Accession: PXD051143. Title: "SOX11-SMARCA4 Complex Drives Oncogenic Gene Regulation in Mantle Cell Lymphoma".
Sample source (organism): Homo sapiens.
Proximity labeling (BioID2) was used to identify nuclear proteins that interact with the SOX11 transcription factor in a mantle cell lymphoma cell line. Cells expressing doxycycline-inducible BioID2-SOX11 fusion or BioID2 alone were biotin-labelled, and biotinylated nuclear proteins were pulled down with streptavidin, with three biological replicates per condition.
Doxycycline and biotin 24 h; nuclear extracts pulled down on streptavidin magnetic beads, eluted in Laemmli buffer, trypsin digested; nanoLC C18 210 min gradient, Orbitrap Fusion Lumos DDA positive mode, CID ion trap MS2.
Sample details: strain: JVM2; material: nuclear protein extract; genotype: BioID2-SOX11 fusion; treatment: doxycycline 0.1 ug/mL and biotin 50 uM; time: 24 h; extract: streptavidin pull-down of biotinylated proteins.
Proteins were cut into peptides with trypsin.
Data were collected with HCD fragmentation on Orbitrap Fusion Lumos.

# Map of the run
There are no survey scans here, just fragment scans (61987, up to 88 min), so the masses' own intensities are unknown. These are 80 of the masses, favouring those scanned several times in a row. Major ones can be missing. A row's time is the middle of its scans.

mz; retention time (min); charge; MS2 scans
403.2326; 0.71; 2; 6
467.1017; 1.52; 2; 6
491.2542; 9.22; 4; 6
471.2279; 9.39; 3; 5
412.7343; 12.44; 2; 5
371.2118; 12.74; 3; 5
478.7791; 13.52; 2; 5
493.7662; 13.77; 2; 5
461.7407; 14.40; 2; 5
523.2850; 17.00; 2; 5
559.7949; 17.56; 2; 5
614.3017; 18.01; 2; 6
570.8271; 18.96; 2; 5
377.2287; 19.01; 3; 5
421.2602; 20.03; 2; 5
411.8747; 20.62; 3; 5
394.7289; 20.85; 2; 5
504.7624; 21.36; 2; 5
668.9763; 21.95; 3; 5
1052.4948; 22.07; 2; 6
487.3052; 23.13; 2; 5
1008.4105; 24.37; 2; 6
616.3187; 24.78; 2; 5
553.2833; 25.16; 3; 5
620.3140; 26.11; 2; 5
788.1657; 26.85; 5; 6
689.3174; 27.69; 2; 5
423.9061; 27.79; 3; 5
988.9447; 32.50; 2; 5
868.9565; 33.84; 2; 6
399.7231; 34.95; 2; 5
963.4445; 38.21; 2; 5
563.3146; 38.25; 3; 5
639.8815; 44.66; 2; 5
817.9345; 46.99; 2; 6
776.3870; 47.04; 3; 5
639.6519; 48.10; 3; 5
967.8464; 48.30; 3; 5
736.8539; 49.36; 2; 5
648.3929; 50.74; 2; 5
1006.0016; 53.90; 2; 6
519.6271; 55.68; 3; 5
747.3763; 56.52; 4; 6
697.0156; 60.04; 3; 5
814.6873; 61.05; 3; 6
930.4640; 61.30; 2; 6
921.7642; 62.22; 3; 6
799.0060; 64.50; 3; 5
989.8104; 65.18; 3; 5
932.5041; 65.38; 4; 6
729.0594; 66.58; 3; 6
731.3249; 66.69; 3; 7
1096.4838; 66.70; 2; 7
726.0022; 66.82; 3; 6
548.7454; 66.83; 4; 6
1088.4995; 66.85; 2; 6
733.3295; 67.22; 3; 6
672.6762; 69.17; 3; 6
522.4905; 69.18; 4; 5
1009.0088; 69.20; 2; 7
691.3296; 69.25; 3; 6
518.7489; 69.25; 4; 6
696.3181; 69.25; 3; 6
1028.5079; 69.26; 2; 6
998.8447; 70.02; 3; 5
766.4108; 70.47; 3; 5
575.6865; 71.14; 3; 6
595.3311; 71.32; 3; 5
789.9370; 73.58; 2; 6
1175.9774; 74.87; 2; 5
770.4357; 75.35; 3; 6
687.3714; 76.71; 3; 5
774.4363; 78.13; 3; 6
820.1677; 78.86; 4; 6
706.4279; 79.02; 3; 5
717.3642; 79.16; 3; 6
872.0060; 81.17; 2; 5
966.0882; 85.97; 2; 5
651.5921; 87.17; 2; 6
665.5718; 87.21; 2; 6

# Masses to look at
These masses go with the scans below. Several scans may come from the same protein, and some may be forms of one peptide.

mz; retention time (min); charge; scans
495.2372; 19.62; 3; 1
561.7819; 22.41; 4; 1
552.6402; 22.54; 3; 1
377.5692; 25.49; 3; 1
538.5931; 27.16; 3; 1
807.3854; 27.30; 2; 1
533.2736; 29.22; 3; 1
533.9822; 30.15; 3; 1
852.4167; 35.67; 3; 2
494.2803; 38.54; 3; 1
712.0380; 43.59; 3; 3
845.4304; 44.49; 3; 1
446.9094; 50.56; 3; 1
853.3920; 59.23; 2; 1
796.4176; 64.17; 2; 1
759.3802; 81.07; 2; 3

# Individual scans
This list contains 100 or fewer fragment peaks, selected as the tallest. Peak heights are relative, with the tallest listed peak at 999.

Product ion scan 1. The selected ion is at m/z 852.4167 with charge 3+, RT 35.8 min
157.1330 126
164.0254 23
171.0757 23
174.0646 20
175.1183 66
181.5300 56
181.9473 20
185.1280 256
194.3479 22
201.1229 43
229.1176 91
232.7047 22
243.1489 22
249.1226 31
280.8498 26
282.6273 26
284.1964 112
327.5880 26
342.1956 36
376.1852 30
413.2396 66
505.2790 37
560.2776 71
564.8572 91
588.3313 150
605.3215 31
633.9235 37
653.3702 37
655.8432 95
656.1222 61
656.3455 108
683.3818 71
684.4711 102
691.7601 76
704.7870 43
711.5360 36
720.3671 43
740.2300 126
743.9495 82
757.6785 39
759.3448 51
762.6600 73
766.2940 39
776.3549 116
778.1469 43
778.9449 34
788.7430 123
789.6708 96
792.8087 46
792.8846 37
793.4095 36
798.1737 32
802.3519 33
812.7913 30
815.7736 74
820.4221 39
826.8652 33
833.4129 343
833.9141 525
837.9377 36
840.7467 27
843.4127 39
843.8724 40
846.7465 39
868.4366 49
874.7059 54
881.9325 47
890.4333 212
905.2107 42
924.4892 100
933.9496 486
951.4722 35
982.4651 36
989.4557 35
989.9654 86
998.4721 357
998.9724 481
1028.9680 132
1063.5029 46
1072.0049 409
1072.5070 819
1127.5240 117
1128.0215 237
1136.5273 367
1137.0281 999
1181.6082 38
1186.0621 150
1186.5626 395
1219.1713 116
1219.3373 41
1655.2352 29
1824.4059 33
Match: ALVEFESNPEETREPGSPPSVQR (high, 99%)
Peak annotations:
m/z 1072.5070: y19(2+) iso1
m/z 833.9141: y15(2+) iso1
m/z 933.9496: y17(2+)
m/z 998.9724: y18(2+) iso1
m/z 1072.0049: y19(2+)
m/z 1186.5626: y21(2+) iso1
m/z 1136.5273: y20(2+)
m/z 998.4721: y18(2+)
m/z 833.4129: y15(2+)
m/z 185.1280: b2
m/z 1128.0215: y20-NH3(2+)
m/z 890.4333: b8
m/z 1186.0621: y21(2+)
m/z 157.1330: a2
m/z 1127.5240: y20-H2O(2+)
m/z 284.1964: b3
m/z 656.3455: y12(2+) iso1
m/z 924.4892: y9
m/z 655.8432: y12(2+)
m/z 989.9654: y18-NH3(2+)
m/z 683.3818: y6
m/z 175.1183: y1
m/z 413.2396: b4
m/z 720.3671: y13(2+)
m/z 846.7465: precursor-NH3(3+)
m/z 342.1956: y6(2+)
m/z 605.3215: y11(2+)
m/z 376.1852: internal-VEF

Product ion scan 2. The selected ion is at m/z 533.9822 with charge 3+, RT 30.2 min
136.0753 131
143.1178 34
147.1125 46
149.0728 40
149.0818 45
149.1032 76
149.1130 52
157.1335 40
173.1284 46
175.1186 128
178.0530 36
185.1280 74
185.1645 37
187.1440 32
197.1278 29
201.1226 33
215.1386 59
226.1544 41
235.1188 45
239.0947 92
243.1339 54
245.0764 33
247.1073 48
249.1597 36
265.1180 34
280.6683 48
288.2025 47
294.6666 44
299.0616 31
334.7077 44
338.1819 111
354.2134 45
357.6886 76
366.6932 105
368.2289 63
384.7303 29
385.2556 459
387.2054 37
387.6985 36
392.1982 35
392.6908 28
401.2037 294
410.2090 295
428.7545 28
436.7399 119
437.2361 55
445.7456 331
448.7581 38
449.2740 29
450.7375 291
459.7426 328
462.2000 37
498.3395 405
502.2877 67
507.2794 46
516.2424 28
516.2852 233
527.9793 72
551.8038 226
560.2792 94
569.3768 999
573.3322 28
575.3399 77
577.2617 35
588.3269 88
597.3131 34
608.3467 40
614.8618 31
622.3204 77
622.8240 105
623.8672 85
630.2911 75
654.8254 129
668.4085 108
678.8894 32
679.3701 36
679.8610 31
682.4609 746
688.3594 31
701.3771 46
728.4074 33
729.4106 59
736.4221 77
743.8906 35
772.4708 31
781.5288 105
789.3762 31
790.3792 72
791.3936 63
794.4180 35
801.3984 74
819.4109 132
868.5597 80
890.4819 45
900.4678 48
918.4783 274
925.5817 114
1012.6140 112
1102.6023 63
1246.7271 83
Match: KPQPHSGSVLALPLR (high, 99%)
Peak annotations:
m/z 569.3768: y5
m/z 682.4609: y6
m/z 385.2556: y3
m/z 498.3395: y4
m/z 459.7426: b9(2+)
m/z 410.2090: b8(2+)
m/z 401.2037: b8-H2O(2+)
m/z 450.7375: b9-H2O(2+)
m/z 918.4783: b9
m/z 516.2852: b10(2+)
m/z 551.8038: b11(2+)
m/z 819.4109: b8
m/z 175.1186: y1
m/z 925.5817: y9
m/z 1012.6140: y10
m/z 338.1819: b6(2+)
m/z 366.6932: b7(2+)
m/z 781.5288: y7
m/z 588.3269: b5
m/z 623.8672: y12(2+)
m/z 1246.7271: y12
m/z 868.5597: y8
m/z 736.4221: y14(2+)
m/z 575.3399: y11(2+)
m/z 357.6886: b7-H2O(2+)
m/z 185.1280: internal-LA
m/z 801.3984: b8-H2O
m/z 527.9793: precursor-H2O(3+)
m/z 1102.6023: b11
m/z 368.2289: y3-NH3
m/z 900.4678: b9-H2O
m/z 288.2025: y2
m/z 507.2794: b10-H2O(2+)
m/z 890.4819: a9
m/z 354.2134: b3
m/z 235.1188: internal-PH
m/z 294.6666: b5(2+)
m/z 226.1544: b2
m/z 608.3467: b12(2+)
m/z 157.1335: internal-LA-CO
m/z 678.8894: y13-H2O(2+)
m/z 614.8618: y12-H2O(2+)

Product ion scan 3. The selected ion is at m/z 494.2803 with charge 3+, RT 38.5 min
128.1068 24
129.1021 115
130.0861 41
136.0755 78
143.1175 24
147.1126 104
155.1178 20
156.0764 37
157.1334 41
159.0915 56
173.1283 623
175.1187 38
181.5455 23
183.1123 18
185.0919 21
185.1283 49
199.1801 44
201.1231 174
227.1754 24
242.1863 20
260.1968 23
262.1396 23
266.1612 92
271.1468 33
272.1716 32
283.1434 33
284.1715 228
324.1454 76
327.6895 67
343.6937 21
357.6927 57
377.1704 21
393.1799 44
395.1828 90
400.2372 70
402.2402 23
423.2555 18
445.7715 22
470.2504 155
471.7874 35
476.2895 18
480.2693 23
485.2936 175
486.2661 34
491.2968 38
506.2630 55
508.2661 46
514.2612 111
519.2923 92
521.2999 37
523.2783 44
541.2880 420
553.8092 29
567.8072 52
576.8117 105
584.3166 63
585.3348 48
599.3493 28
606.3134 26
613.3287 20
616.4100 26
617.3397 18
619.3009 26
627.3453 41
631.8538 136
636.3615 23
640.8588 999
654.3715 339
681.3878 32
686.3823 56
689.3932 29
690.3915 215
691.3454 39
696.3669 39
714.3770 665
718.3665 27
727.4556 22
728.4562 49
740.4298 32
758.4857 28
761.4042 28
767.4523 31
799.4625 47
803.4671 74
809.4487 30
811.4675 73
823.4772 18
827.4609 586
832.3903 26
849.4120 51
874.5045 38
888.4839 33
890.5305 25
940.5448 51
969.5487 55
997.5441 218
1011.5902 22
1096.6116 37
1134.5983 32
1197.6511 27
Match: TVLRDEIIAWHK (high, 99%)
Peak annotations:
m/z 640.8588: y10(2+)
m/z 714.3770: b6
m/z 173.1283: a2
m/z 827.4609: b7
m/z 541.2880: y4
m/z 654.3715: y5
m/z 284.1715: y2
m/z 690.3915: y11(2+)
m/z 201.1231: b2
m/z 470.2504: y3
m/z 631.8538: y10-H2O(2+)
m/z 129.1021: y1-H2O
m/z 514.2612: internal-LRDE
m/z 147.1126: y1
m/z 266.1612: y2-H2O
m/z 395.1828: internal-AWH
m/z 324.1454: internal-WH
m/z 327.6895: y5(2+)
m/z 584.3166: y9(2+)
m/z 357.6927: b6(2+)
m/z 686.3823: a6
m/z 159.0915: imm. W
m/z 506.2630: y8(2+)
m/z 940.5448: b8
m/z 185.1283: internal-IA
m/z 585.3348: b5
m/z 799.4625: a7
m/z 508.2661: internal-IAWH
m/z 523.2783: y4-H2O
m/z 199.1801: internal-II-CO
m/z 157.1334: internal-IA-CO
m/z 130.0861: y1-NH3
m/z 696.3669: b6-H2O
m/z 271.1468: y4(2+)
m/z 681.3878: y11-H2O(2+)
m/z 767.4523: y6
m/z 809.4487: b7-H2O
m/z 1197.6511: b10
m/z 227.1754: internal-II
m/z 1011.5902: b9
m/z 183.1123: b2-H2O

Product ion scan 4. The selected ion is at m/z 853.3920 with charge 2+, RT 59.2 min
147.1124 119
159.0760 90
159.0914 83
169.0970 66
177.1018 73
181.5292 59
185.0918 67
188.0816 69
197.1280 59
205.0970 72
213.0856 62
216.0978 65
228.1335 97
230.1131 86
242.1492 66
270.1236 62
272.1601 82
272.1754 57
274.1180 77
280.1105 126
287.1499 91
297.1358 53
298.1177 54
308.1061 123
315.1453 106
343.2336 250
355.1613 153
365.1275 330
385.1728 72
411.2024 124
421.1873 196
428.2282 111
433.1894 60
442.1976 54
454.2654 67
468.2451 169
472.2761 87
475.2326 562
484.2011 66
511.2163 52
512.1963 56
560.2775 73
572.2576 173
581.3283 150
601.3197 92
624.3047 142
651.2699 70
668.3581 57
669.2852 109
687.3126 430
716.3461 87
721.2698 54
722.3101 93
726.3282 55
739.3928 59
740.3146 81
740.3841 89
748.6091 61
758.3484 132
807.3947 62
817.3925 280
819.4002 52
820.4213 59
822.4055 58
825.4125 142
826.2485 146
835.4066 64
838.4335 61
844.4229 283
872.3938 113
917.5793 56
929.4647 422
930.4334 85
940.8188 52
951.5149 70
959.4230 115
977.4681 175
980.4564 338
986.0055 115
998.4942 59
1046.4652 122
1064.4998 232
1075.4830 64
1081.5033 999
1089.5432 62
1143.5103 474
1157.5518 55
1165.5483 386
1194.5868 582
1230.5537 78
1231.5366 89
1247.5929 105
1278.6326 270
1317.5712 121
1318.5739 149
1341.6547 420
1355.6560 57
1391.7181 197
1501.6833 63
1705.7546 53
Match: GFC[Carbamidomethyl]FITYTDEEPVK (high, 99%)
Peak annotations:
m/z 1081.5033: y9
m/z 1194.5868: y10
m/z 1341.6547: y11
m/z 980.4564: y8
m/z 365.1275: b3
m/z 817.3925: y7
m/z 343.2336: y3
m/z 421.1873: internal-C[Carbamidomethyl]FI
m/z 147.1124: y1
m/z 601.3197: y5
m/z 716.3461: y6
m/z 472.2761: y4
m/z 177.1018: a2
m/z 205.0970: b2
m/z 454.2654: y4-H2O
m/z 484.2011: a4
m/z 1501.6833: y12
m/z 512.1963: b4
m/z 726.3282: b6
Likely co-fragmented peptide: SAIPEQIISSTLSSPSSNAPDPC[Carbamidomethyl]AK, 3+, precursor 853.09. Ions: b2 159.0760, b3 272.1601, y4 475.2326, y6 687.3126, b7 739.3928, y7 758.3484, y8 872.3938, y9 959.4230, y11 1143.5103, y13 1317.5712

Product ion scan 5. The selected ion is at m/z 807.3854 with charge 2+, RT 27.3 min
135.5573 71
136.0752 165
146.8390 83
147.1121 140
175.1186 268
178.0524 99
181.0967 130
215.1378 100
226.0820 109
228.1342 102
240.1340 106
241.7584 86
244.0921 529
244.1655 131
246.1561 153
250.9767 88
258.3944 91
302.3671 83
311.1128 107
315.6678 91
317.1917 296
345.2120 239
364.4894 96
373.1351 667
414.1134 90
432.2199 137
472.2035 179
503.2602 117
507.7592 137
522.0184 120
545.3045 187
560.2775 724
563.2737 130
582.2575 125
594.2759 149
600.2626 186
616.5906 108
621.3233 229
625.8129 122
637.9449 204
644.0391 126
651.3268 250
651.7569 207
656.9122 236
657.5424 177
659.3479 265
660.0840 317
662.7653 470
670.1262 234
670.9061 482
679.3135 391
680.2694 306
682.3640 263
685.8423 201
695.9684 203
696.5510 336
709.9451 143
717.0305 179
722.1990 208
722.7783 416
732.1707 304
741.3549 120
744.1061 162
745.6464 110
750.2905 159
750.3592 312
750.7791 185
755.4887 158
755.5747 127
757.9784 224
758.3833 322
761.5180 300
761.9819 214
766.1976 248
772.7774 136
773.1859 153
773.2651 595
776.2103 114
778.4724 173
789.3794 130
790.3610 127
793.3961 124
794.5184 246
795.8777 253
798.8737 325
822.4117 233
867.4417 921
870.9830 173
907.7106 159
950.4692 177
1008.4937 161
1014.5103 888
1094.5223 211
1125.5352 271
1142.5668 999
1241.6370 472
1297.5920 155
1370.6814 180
Match: NEEVQFGQHLDAAR (high, 99%)
Peak annotations:
m/z 1142.5668: y10
m/z 867.4417: y8
m/z 1014.5103: y9
m/z 373.1351: b3
m/z 244.0921: b2
m/z 1241.6370: y11
m/z 798.8737: precursor-NH3(2+)
m/z 750.3592: y13(2+)
m/z 317.1917: y3
m/z 1125.5352: y10-NH3
m/z 175.1186: y1
m/z 682.3640: y6
m/z 621.3233: y11(2+)
m/z 685.8423: y12(2+)
m/z 545.3045: y5
m/z 600.2626: b5
m/z 1370.6814: y12
m/z 472.2035: b4
m/z 246.1561: y2
m/z 507.7592: y9(2+)
m/z 432.2199: y4
m/z 563.2737: y10-NH3(2+)
m/z 582.2575: b5-H2O
m/z 793.3961: y7-NH3
m/z 741.3549: y13-H2O(2+)
m/z 226.0820: b2-H2O

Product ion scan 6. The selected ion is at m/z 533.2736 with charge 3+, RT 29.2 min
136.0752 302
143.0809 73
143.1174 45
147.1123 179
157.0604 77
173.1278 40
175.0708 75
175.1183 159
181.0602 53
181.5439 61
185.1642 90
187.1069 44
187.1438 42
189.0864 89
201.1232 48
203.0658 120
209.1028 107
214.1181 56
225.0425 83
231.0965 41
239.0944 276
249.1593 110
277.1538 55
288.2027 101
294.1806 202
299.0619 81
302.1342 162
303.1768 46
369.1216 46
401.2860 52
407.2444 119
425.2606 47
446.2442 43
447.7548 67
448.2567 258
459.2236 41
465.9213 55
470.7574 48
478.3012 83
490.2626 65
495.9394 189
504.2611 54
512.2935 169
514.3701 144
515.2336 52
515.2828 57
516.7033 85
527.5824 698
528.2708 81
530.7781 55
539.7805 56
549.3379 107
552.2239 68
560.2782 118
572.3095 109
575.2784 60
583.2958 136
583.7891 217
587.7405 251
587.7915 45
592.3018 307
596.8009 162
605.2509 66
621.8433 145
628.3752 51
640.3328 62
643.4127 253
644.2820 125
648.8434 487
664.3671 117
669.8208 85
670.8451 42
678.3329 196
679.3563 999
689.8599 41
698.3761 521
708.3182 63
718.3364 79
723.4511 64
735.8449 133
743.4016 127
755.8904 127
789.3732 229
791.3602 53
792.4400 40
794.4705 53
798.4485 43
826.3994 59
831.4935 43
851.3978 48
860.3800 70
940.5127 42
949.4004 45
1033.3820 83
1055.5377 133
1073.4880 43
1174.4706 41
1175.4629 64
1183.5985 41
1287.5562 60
Match: SDVLQDNKWSHLR (high, 99%)
Peak annotations:
m/z 698.3761: y5
m/z 648.8434: y10(2+)
m/z 592.3018: y9(2+)
m/z 583.7891: y9-NH3(2+)
m/z 512.2935: y4
m/z 302.1342: b3
m/z 175.1183: y1
m/z 583.2958: y9-H2O(2+)
m/z 1055.5377: y8
m/z 755.8904: y12(2+)
m/z 203.0658: b2
m/z 288.2027: y2
m/z 528.2708: y8(2+)
m/z 175.0708: a2
m/z 640.3328: y10-NH3(2+)
m/z 465.9213: y11(3+)
m/z 504.2611: y12(3+)
m/z 470.7574: y7(2+)
m/z 425.2606: y3
m/z 940.5127: y7
m/z 689.8599: y11-NH3(2+)
m/z 1183.5985: y9

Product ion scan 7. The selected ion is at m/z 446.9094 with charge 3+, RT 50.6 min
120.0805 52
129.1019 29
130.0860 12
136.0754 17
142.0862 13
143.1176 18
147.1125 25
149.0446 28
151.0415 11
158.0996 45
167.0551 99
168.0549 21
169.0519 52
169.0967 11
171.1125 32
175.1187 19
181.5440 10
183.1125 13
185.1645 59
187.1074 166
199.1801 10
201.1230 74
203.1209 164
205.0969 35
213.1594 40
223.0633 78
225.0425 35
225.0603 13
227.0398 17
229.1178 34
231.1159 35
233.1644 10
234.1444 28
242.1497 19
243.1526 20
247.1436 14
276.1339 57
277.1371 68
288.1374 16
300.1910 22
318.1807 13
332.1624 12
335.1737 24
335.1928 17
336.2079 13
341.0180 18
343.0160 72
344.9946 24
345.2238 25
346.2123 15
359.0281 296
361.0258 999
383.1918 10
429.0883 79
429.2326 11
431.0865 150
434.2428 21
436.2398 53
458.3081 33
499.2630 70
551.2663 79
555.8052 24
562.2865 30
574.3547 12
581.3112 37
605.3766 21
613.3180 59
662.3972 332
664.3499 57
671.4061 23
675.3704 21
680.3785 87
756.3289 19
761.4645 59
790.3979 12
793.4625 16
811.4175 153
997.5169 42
Match: IDLK[Carboxymethyl]FIDTTSK (medium, 75%); alternatively something unlisted (very low, 25%)
Peak annotations:
m/z 811.4175: y7
m/z 551.2663: y5
m/z 201.1230: a2
m/z 499.2630: y8(2+)
m/z 613.3180: y10(2+)
m/z 664.3499: y6
m/z 276.1339: y5(2+)
m/z 436.2398: y4
m/z 120.0805: imm. F
m/z 997.5169: y8
m/z 229.1178: b2
m/z 129.1019: y1-H2O
m/z 234.1444: y2
m/z 147.1125: y1
m/z 555.8052: y9(2+)
m/z 675.3704: b5
m/z 335.1928: y3
m/z 130.0860: y1-NH3

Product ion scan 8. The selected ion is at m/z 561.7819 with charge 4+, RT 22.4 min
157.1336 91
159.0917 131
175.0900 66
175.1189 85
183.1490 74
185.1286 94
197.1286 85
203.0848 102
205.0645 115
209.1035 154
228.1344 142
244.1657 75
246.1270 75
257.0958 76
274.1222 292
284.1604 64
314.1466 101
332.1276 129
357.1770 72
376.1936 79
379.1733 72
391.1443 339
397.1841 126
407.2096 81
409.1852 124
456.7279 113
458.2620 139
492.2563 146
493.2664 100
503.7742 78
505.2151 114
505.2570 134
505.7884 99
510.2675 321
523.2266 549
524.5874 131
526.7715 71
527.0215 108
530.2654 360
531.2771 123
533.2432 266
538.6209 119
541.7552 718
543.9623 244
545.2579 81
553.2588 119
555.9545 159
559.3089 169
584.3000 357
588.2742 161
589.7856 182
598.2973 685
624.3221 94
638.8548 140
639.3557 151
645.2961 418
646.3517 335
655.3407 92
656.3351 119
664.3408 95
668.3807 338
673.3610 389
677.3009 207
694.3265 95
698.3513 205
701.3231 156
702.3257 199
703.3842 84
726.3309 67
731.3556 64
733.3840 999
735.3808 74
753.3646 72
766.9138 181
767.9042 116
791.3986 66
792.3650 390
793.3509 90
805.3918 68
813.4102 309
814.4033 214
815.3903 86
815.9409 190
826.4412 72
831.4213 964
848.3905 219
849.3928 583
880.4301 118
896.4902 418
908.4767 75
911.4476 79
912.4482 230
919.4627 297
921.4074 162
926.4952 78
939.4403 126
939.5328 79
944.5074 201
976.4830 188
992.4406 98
Match: HAAENPGKYNILGTNTIM[Carbamidomethyl]DK (very low, 35%); alternatively something unlisted (medium, 65%)
Peak annotations:
m/z 541.7552: b10(2+)
m/z 598.2973: b11(2+)
m/z 523.2266: b5
m/z 533.2432: b10-NH3(2+)
m/z 677.3009: b7
m/z 589.7856: b11-NH3(2+)
m/z 209.1035: b2
m/z 409.1852: b4
m/z 505.2151: b5-H2O
m/z 664.3408: y5
m/z 805.3918: b8

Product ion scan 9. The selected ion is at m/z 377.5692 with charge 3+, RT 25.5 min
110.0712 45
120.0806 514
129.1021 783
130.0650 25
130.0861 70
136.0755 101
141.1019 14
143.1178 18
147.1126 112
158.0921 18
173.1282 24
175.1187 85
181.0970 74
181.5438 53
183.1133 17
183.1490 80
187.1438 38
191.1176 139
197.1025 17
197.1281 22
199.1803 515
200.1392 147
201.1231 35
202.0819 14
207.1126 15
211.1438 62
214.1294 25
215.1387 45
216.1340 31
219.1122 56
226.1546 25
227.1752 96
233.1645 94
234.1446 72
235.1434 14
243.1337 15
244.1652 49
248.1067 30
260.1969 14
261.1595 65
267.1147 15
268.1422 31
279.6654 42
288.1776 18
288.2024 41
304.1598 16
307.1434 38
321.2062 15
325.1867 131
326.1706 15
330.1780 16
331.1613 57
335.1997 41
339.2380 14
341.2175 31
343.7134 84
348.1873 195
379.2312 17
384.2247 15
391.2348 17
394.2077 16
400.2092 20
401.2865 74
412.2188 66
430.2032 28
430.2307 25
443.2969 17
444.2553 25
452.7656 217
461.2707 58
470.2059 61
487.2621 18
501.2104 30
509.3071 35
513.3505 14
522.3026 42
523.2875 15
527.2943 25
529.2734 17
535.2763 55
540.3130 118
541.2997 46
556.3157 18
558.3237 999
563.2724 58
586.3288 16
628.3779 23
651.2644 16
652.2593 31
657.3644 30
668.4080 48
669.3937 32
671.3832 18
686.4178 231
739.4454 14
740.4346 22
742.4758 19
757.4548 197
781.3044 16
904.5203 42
Match: LIFAKPINSK (high, 99%)
Peak annotations:
m/z 558.3237: y5
m/z 129.1021: y1-H2O
m/z 199.1803: a2
m/z 120.0806: imm. F
m/z 686.4178: y6
m/z 452.7656: y8(2+)
m/z 757.4548: y7
m/z 348.1873: y3
m/z 200.1392: internal-AK
m/z 191.1176: internal-FA-CO
m/z 325.1867: internal-PIN
m/z 540.3130: y5-H2O
m/z 147.1126: y1
m/z 227.1752: b2
m/z 233.1645: internal-IF-CO
m/z 343.7134: y6(2+)
m/z 183.1490: internal-PI-CO
m/z 234.1446: y2
m/z 130.0861: y1-NH3
m/z 412.2188: internal-PINS
m/z 261.1595: internal-IF
m/z 211.1438: internal-PI
m/z 461.2707: y4
m/z 331.1613: y3-NH3
m/z 219.1122: internal-FA
m/z 668.4080: y6-H2O
m/z 541.2997: y5-NH3
m/z 904.5203: y8
m/z 279.6654: y5(2+)
m/z 335.1997: y6-NH3(2+)
m/z 509.3071: y9(2+)
m/z 669.3937: y6-NH3
m/z 216.1340: y2-H2O
m/z 226.1546: internal-KP
m/z 444.2553: y8-NH3(2+)
m/z 740.4346: y7-NH3
m/z 379.2312: y7(2+)
m/z 330.1780: y3-H2O
m/z 339.2380: internal-KPI
m/z 202.0819: internal-NS
m/z 739.4454: y7-H2O

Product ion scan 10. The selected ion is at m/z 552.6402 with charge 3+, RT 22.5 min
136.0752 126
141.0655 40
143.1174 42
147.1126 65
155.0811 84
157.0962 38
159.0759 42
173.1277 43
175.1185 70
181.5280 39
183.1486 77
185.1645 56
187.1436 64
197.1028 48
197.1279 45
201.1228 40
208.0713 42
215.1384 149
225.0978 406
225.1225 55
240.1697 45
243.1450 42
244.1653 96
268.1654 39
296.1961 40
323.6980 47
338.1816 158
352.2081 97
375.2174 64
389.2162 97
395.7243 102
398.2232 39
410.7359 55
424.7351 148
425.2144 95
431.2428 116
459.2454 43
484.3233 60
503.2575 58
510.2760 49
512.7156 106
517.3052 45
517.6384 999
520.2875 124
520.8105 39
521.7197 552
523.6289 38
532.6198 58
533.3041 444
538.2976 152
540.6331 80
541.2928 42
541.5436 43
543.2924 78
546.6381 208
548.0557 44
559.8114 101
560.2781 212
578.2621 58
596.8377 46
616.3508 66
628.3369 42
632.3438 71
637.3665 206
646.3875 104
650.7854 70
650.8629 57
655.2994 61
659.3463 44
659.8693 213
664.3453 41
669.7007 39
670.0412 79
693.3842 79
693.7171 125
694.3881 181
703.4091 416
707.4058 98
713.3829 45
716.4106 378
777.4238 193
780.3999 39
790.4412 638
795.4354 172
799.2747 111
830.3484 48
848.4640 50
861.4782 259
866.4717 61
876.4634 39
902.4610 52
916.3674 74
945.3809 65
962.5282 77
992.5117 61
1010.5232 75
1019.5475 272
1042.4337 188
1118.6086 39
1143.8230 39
Match: SHLSLVGTASGLGSNKK (high, 99%)
Peak annotations:
m/z 790.4412: y8
m/z 533.3041: y5
m/z 703.4091: y7
m/z 225.0978: b2
m/z 716.4106: y15(2+)
m/z 1019.5475: y11
m/z 861.4782: y9
m/z 659.8693: y14(2+)
m/z 546.6381: precursor-H2O(3+)
m/z 637.3665: b6
m/z 777.4238: b8-H2O
m/z 694.3881: b7
m/z 795.4354: b8
m/z 338.1816: b3
m/z 538.2976: b5
m/z 424.7351: b9-H2O(2+)
m/z 520.2875: b5-H2O
m/z 431.2428: y9(2+)
m/z 646.3875: y6
m/z 395.7243: y8(2+)
m/z 559.8114: y12(2+)
m/z 707.4058: y15-H2O(2+)
m/z 389.2162: b8-H2O(2+)
m/z 352.2081: y7(2+)
m/z 425.2144: b4
m/z 962.5282: y10
m/z 1010.5232: b11
m/z 616.3508: y13(2+)
m/z 147.1126: y1
m/z 992.5117: b11-H2O
m/z 866.4717: b9
m/z 650.8629: y14-H2O(2+)
m/z 848.4640: b9-H2O
m/z 510.2760: y11(2+)
m/z 197.1028: a2
m/z 323.6980: y6(2+)
m/z 173.1277: internal-LS-CO
m/z 159.0759: internal-GT
m/z 243.1450: internal-NK
m/z 201.1228: internal-LS
m/z 141.0655: internal-GT-H2O
m/z 398.2232: b8(2+)
m/z 1118.6086: y12
m/z 523.6289: y16(3+)
m/z 157.0962: internal-VG

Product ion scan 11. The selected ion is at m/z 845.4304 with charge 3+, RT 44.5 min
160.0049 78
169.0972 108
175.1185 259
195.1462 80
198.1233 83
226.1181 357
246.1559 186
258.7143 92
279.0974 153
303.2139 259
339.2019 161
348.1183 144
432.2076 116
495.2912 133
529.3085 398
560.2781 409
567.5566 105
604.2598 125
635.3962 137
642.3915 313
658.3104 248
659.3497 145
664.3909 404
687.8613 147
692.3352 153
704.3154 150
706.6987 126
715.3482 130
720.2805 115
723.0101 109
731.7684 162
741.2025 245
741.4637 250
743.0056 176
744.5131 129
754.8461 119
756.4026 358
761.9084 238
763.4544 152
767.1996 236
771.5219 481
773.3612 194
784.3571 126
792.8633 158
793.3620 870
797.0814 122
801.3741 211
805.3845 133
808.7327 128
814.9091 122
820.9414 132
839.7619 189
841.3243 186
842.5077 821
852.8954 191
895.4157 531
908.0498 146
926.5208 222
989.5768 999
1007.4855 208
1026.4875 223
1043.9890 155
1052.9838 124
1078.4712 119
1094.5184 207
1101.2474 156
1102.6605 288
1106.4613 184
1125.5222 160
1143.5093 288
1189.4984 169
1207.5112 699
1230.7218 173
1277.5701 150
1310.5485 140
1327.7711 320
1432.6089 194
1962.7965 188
Match: KIEEAM[Oxidation]DGSETPQLFTVLPEKR (high, 99%)
Peak annotations:
m/z 989.5768: y8
m/z 842.5077: y7
m/z 1207.5112: b11
m/z 664.3909: y11(2+)
m/z 529.3085: y4
m/z 1327.7711: y11
m/z 642.3915: y5
m/z 1102.6605: y9
m/z 1143.5093: b11-CH4SO
m/z 175.1185: y1
m/z 303.2139: y2
m/z 741.4637: y6
m/z 773.3612: b14(2+)
m/z 839.7619: precursor-NH3(3+)
m/z 1106.4613: b10
m/z 1230.7218: y10
m/z 1189.4984: b11-H2O
m/z 339.2019: internal-PQL
m/z 495.2912: y8(2+)
m/z 604.2598: b11(2+)
m/z 1078.4712: a10

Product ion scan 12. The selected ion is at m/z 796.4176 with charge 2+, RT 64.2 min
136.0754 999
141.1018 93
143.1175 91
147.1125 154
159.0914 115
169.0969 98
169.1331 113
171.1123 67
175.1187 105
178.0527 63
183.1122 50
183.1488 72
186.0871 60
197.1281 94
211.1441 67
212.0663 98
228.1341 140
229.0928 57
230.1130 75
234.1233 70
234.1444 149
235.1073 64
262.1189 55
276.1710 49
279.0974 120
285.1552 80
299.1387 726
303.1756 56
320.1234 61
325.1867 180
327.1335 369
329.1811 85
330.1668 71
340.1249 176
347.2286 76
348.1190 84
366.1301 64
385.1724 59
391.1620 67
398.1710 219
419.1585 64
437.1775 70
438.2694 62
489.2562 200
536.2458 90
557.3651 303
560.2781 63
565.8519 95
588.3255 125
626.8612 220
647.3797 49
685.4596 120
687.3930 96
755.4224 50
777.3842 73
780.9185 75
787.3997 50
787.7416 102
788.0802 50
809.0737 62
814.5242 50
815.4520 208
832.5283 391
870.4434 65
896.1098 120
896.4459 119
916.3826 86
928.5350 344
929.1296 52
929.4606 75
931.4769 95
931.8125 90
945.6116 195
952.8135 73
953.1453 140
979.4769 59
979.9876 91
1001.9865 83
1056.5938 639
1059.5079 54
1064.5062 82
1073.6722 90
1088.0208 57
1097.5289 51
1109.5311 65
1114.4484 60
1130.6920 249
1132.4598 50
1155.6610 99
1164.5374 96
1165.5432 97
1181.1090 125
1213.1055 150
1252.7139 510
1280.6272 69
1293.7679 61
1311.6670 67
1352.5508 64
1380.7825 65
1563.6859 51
Match: GNGQ[Ammonia-loss]PVQLQVVWQR (low, 40%); alternatively GN[Ammonia-loss]GQPVQLQVVWQR (very low, 35%); alternatively something unlisted (very low, 25%)
Peak annotations (first sequence):
m/z 1056.5938: y8
m/z 1252.7139: y10
m/z 928.5350: y7
m/z 626.8612: y10(2+)
m/z 815.4520: y6
m/z 489.2562: y3
m/z 325.1867: internal-PVQ
m/z 340.1249: b4
m/z 588.3255: y4
m/z 159.0914: imm. W
m/z 175.1187: y1
m/z 1155.6610: y9
m/z 212.0663: b3-NH3
m/z 687.3930: y5
m/z 536.2458: b6
m/z 777.3842: b8
m/z 437.1775: b5
m/z 438.2694: internal-PVQL
m/z 229.0928: b3
m/z 303.1756: y2

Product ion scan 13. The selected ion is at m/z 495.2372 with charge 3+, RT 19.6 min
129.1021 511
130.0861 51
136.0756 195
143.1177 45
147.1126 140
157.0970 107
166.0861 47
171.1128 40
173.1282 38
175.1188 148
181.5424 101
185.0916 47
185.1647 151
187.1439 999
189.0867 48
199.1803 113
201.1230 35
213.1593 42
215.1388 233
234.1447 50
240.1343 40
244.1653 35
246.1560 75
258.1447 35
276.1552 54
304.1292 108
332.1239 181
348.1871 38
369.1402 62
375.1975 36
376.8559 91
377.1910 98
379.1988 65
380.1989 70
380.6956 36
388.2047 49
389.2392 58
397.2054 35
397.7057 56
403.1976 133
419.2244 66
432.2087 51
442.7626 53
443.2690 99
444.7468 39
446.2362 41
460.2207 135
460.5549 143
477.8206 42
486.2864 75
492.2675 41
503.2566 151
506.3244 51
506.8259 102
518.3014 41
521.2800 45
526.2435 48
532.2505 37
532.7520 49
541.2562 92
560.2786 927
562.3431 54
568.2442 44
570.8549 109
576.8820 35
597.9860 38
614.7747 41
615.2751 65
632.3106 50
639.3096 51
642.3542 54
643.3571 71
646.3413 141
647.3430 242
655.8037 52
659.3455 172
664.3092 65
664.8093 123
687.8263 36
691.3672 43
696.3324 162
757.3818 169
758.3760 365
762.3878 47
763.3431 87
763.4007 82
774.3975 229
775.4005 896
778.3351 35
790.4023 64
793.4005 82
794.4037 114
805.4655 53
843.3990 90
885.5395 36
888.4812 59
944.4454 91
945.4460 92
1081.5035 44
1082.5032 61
Match: GVVM[Oxidation]HTFGGYANSK (high, 99%)
Peak annotations:
m/z 129.1021: a2
m/z 136.0756: imm. Y
m/z 696.3324: y7
m/z 147.1126: y1
m/z 403.1976: b4
m/z 157.0970: b2
m/z 541.2562: y10(2+)
m/z 945.4460: y9 iso1
m/z 944.4454: y9
m/z 843.3990: y8
m/z 419.2244: y4
m/z 664.3092: y12(2+)
m/z 639.3096: y6
m/z 130.0861: y1-NH3
m/z 234.1447: y2
m/z 632.3106: y12-CH4SO(2+)
m/z 532.7520: y10-H2O(2+) iso1
m/z 166.0861: y3-NH3(2+)
m/z 1081.5035: y10
m/z 614.7747: y11(2+)
m/z 348.1871: y3
m/z 532.2505: y10-H2O(2+)

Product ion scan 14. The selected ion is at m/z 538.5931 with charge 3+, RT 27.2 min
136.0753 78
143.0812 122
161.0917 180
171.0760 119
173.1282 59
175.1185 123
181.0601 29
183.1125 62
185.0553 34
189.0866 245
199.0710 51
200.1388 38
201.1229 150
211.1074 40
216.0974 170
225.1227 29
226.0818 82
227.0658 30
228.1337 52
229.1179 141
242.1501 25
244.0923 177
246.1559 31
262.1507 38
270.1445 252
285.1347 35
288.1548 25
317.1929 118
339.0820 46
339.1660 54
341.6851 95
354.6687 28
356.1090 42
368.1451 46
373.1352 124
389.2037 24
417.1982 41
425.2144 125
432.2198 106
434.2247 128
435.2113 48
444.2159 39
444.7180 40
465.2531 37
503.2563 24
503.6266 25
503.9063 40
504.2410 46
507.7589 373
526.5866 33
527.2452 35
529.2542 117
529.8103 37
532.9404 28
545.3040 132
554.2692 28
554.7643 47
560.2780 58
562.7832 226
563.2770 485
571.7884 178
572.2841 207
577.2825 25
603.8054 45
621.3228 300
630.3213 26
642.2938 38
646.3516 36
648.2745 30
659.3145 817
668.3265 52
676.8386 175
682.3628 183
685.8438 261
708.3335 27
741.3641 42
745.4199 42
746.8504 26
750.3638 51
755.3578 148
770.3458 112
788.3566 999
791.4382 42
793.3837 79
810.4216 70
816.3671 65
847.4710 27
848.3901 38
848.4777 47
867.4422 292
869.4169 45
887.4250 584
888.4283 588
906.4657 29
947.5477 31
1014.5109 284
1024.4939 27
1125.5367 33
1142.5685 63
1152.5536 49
The same neutral mass as scan 5, in a different charge state and at about the same time. Recurring here: that scan's y6, y8, y9, y9(2+), y10, y11(2+), y12(2+) and y13(2+).
Match: NEEVQFGQHLDAAR (high, 99%)
Peak annotations:
m/z 563.2770: y10-NH3(2+)
m/z 507.7589: y9(2+)
m/z 621.3228: y11(2+)
m/z 867.4422: y8
m/z 1014.5109: y9
m/z 685.8438: y12(2+)
m/z 562.7832: y10-H2O(2+)
m/z 682.3628: y6
m/z 571.7884: y10(2+)
m/z 244.0923: b2
m/z 676.8386: y12-H2O(2+)
m/z 216.0974: a2
m/z 545.3040: y5
m/z 434.2247: y8(2+)
m/z 373.1352: b3
m/z 175.1185: y1
m/z 317.1929: y3
m/z 432.2198: y4
m/z 341.6851: y6(2+)
m/z 226.0818: b2-H2O
m/z 810.4216: y7
m/z 1142.5685: y10
m/z 750.3638: y13(2+)
m/z 504.2410: internal-EVQF
m/z 356.1090: b3-NH3
m/z 741.3641: y13-H2O(2+)
m/z 1125.5367: y10-NH3
m/z 246.1559: y2
m/z 227.0658: b2-NH3
Likely co-fragmented peptide: STVESFYSR, 2+, precursor 538.26. Ions: b2 189.0866, y2 262.1507, b3 288.1548, b4 417.1982, y3 425.2144, y4 572.2841, y5 659.3145, y6 788.3566, y7 887.4250

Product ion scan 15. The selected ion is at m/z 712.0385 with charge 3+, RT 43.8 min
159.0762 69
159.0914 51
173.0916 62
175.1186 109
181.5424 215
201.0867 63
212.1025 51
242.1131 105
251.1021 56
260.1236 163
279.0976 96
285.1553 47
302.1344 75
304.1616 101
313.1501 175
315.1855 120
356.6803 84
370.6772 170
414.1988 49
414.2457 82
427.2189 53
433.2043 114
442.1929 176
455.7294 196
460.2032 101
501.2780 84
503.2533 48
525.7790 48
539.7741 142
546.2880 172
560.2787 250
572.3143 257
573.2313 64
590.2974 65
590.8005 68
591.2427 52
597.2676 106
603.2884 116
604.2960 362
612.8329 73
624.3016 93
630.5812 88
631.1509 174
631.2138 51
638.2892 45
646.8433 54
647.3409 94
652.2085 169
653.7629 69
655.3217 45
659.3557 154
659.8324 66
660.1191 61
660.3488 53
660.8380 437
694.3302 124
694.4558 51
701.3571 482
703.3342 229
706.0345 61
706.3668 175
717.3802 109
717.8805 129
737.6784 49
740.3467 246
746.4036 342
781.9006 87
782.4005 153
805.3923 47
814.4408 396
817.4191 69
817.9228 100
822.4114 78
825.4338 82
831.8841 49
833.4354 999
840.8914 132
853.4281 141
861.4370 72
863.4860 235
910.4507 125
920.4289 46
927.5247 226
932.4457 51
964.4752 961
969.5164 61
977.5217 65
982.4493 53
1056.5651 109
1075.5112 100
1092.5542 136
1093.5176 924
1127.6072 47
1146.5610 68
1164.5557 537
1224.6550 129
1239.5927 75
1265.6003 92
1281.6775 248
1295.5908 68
Match: REPYGHLGPAELLEASPAAR (high, 99%)
Peak annotations:
m/z 701.3571: y7
m/z 660.8380: b12(2+)
m/z 814.4408: y8
m/z 604.2960: b11(2+)
m/z 572.3143: y6
m/z 1281.6775: y13
m/z 740.3467: b6
m/z 927.5247: y9
m/z 455.7294: b8(2+)
m/z 706.3668: precursor-NH3(3+)
m/z 370.6772: b6(2+)
m/z 782.4005: b14(2+) iso1
m/z 539.7741: b10(2+)
m/z 853.4281: b7
m/z 1224.6550: y12
m/z 717.8805: b13(2+) iso1
m/z 910.4507: b8
m/z 603.2884: b5
m/z 717.3802: b13(2+)
m/z 175.1186: y1
m/z 1056.5651: y10
m/z 817.9228: b15(2+) iso1
m/z 781.9006: b14(2+)
m/z 501.2780: y5
m/z 414.2457: y4
m/z 825.4338: a7
m/z 612.8329: y12(2+)
m/z 817.4191: b15(2+)
m/z 706.0345: precursor-H2O(3+)
m/z 427.2189: b7(2+)
m/z 1127.6072: y11
Likely co-fragmented peptide: TGTAEMSSILEER, 2+, precursor 712.34. Ions: b2 159.0762, b3 260.1236, y2 304.1616, y3 433.2043, b5 460.2032, y4 546.2880, b6 591.2427, y6 746.4036, y7 833.4354, y8 964.4752, y9 1093.5176, y10 1164.5557, y11 1265.6003

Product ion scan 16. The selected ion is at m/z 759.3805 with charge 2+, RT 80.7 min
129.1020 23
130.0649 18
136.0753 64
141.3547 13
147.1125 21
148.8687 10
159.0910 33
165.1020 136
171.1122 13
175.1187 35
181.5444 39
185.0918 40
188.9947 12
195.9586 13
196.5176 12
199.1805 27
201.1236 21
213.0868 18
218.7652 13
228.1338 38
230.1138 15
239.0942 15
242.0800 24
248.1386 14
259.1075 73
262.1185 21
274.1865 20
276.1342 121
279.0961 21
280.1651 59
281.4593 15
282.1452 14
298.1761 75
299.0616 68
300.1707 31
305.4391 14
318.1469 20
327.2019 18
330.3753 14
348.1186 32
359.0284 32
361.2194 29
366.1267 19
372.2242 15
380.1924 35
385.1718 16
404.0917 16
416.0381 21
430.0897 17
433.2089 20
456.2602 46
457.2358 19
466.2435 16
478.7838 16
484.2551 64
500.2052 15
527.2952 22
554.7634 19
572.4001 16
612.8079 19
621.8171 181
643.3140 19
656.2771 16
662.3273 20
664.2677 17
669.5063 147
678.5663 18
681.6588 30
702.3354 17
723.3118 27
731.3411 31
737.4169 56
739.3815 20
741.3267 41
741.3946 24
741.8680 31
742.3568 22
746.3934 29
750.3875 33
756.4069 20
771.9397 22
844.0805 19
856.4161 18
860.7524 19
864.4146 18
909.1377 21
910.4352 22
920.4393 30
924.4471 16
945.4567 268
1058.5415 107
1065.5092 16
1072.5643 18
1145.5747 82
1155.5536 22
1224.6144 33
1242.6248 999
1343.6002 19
Match: FQPSLWPWDSVR (high, 99%)
Peak annotations:
m/z 1242.6248: y10
m/z 945.4567: y7
m/z 621.8171: y10(2+)
m/z 276.1342: b2
m/z 1058.5415: y8
m/z 1145.5747: y9
m/z 298.1761: internal-PSL
m/z 259.1075: b2-NH3
m/z 484.2551: internal-PSLW
m/z 280.1651: internal-PSL-H2O
m/z 185.0918: internal-PS
m/z 175.1187: y1
m/z 380.1924: y6(2+)
m/z 1224.6144: y10-H2O
m/z 159.0910: imm. W
m/z 300.1707: internal-LW
m/z 361.2194: y3
m/z 742.3568: b6-NH3
m/z 201.1236: internal-SL
m/z 274.1865: y2
m/z 662.3273: y5
m/z 612.8079: y10-H2O(2+)
m/z 248.1386: a2

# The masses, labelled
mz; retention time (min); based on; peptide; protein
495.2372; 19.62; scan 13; GVVM[Oxidation]HTFGGYANSK; WDR82
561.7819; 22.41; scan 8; HAAENPGKYNILGTNTIM[Carbamidomethyl]DK (only a guess); HNRNPU, if the peptide is right
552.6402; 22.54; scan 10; SHLSLVGTASGLGSNKK; ATXN7L3
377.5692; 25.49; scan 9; LIFAKPINSK; LIN54
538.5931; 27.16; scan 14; NEEVQFGQHLDAAR; RIOX1
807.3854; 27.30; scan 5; NEEVQFGQHLDAAR; RIOX1
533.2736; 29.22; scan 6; SDVLQDNKWSHLR; MED17
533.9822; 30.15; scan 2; KPQPHSGSVLALPLR; RIOX1
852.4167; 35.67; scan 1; ALVEFESNPEETREPGSPPSVQR; CCDC86
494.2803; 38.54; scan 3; TVLRDEIIAWHK; TRRAP
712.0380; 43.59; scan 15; REPYGHLGPAELLEASPAAR; RIOX1
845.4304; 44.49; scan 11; KIEEAM[Oxidation]DGSETPQLFTVLPEKR; SF3B2
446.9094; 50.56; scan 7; IDLK[Carboxymethyl]FIDTTSK (uncertain); RPL3, if the peptide is right
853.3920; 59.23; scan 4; GFC[Carbamidomethyl]FITYTDEEPVK; HNRNPDL
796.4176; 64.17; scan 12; GNGQ[Ammonia-loss]PVQLQVVWQR (only a guess); EXOSC10, if the peptide is right
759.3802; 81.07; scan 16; FQPSLWPWDSVR; MED17

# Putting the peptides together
- Scans 2, 5, 14 and 15: 3 peptides of Ribosomal oxygenase 1 (RIOX1, Q9H6W3). These scans cover residues 21-35, 94-113 and 253-266 of its 641 residues.
- Scans 6 and 16: 2 peptides of Mediator of RNA polymerase II transcription subunit 17 (MED17, Q9NVC6). These scans cover residues 88-99 and 607-619 of its 651 residues.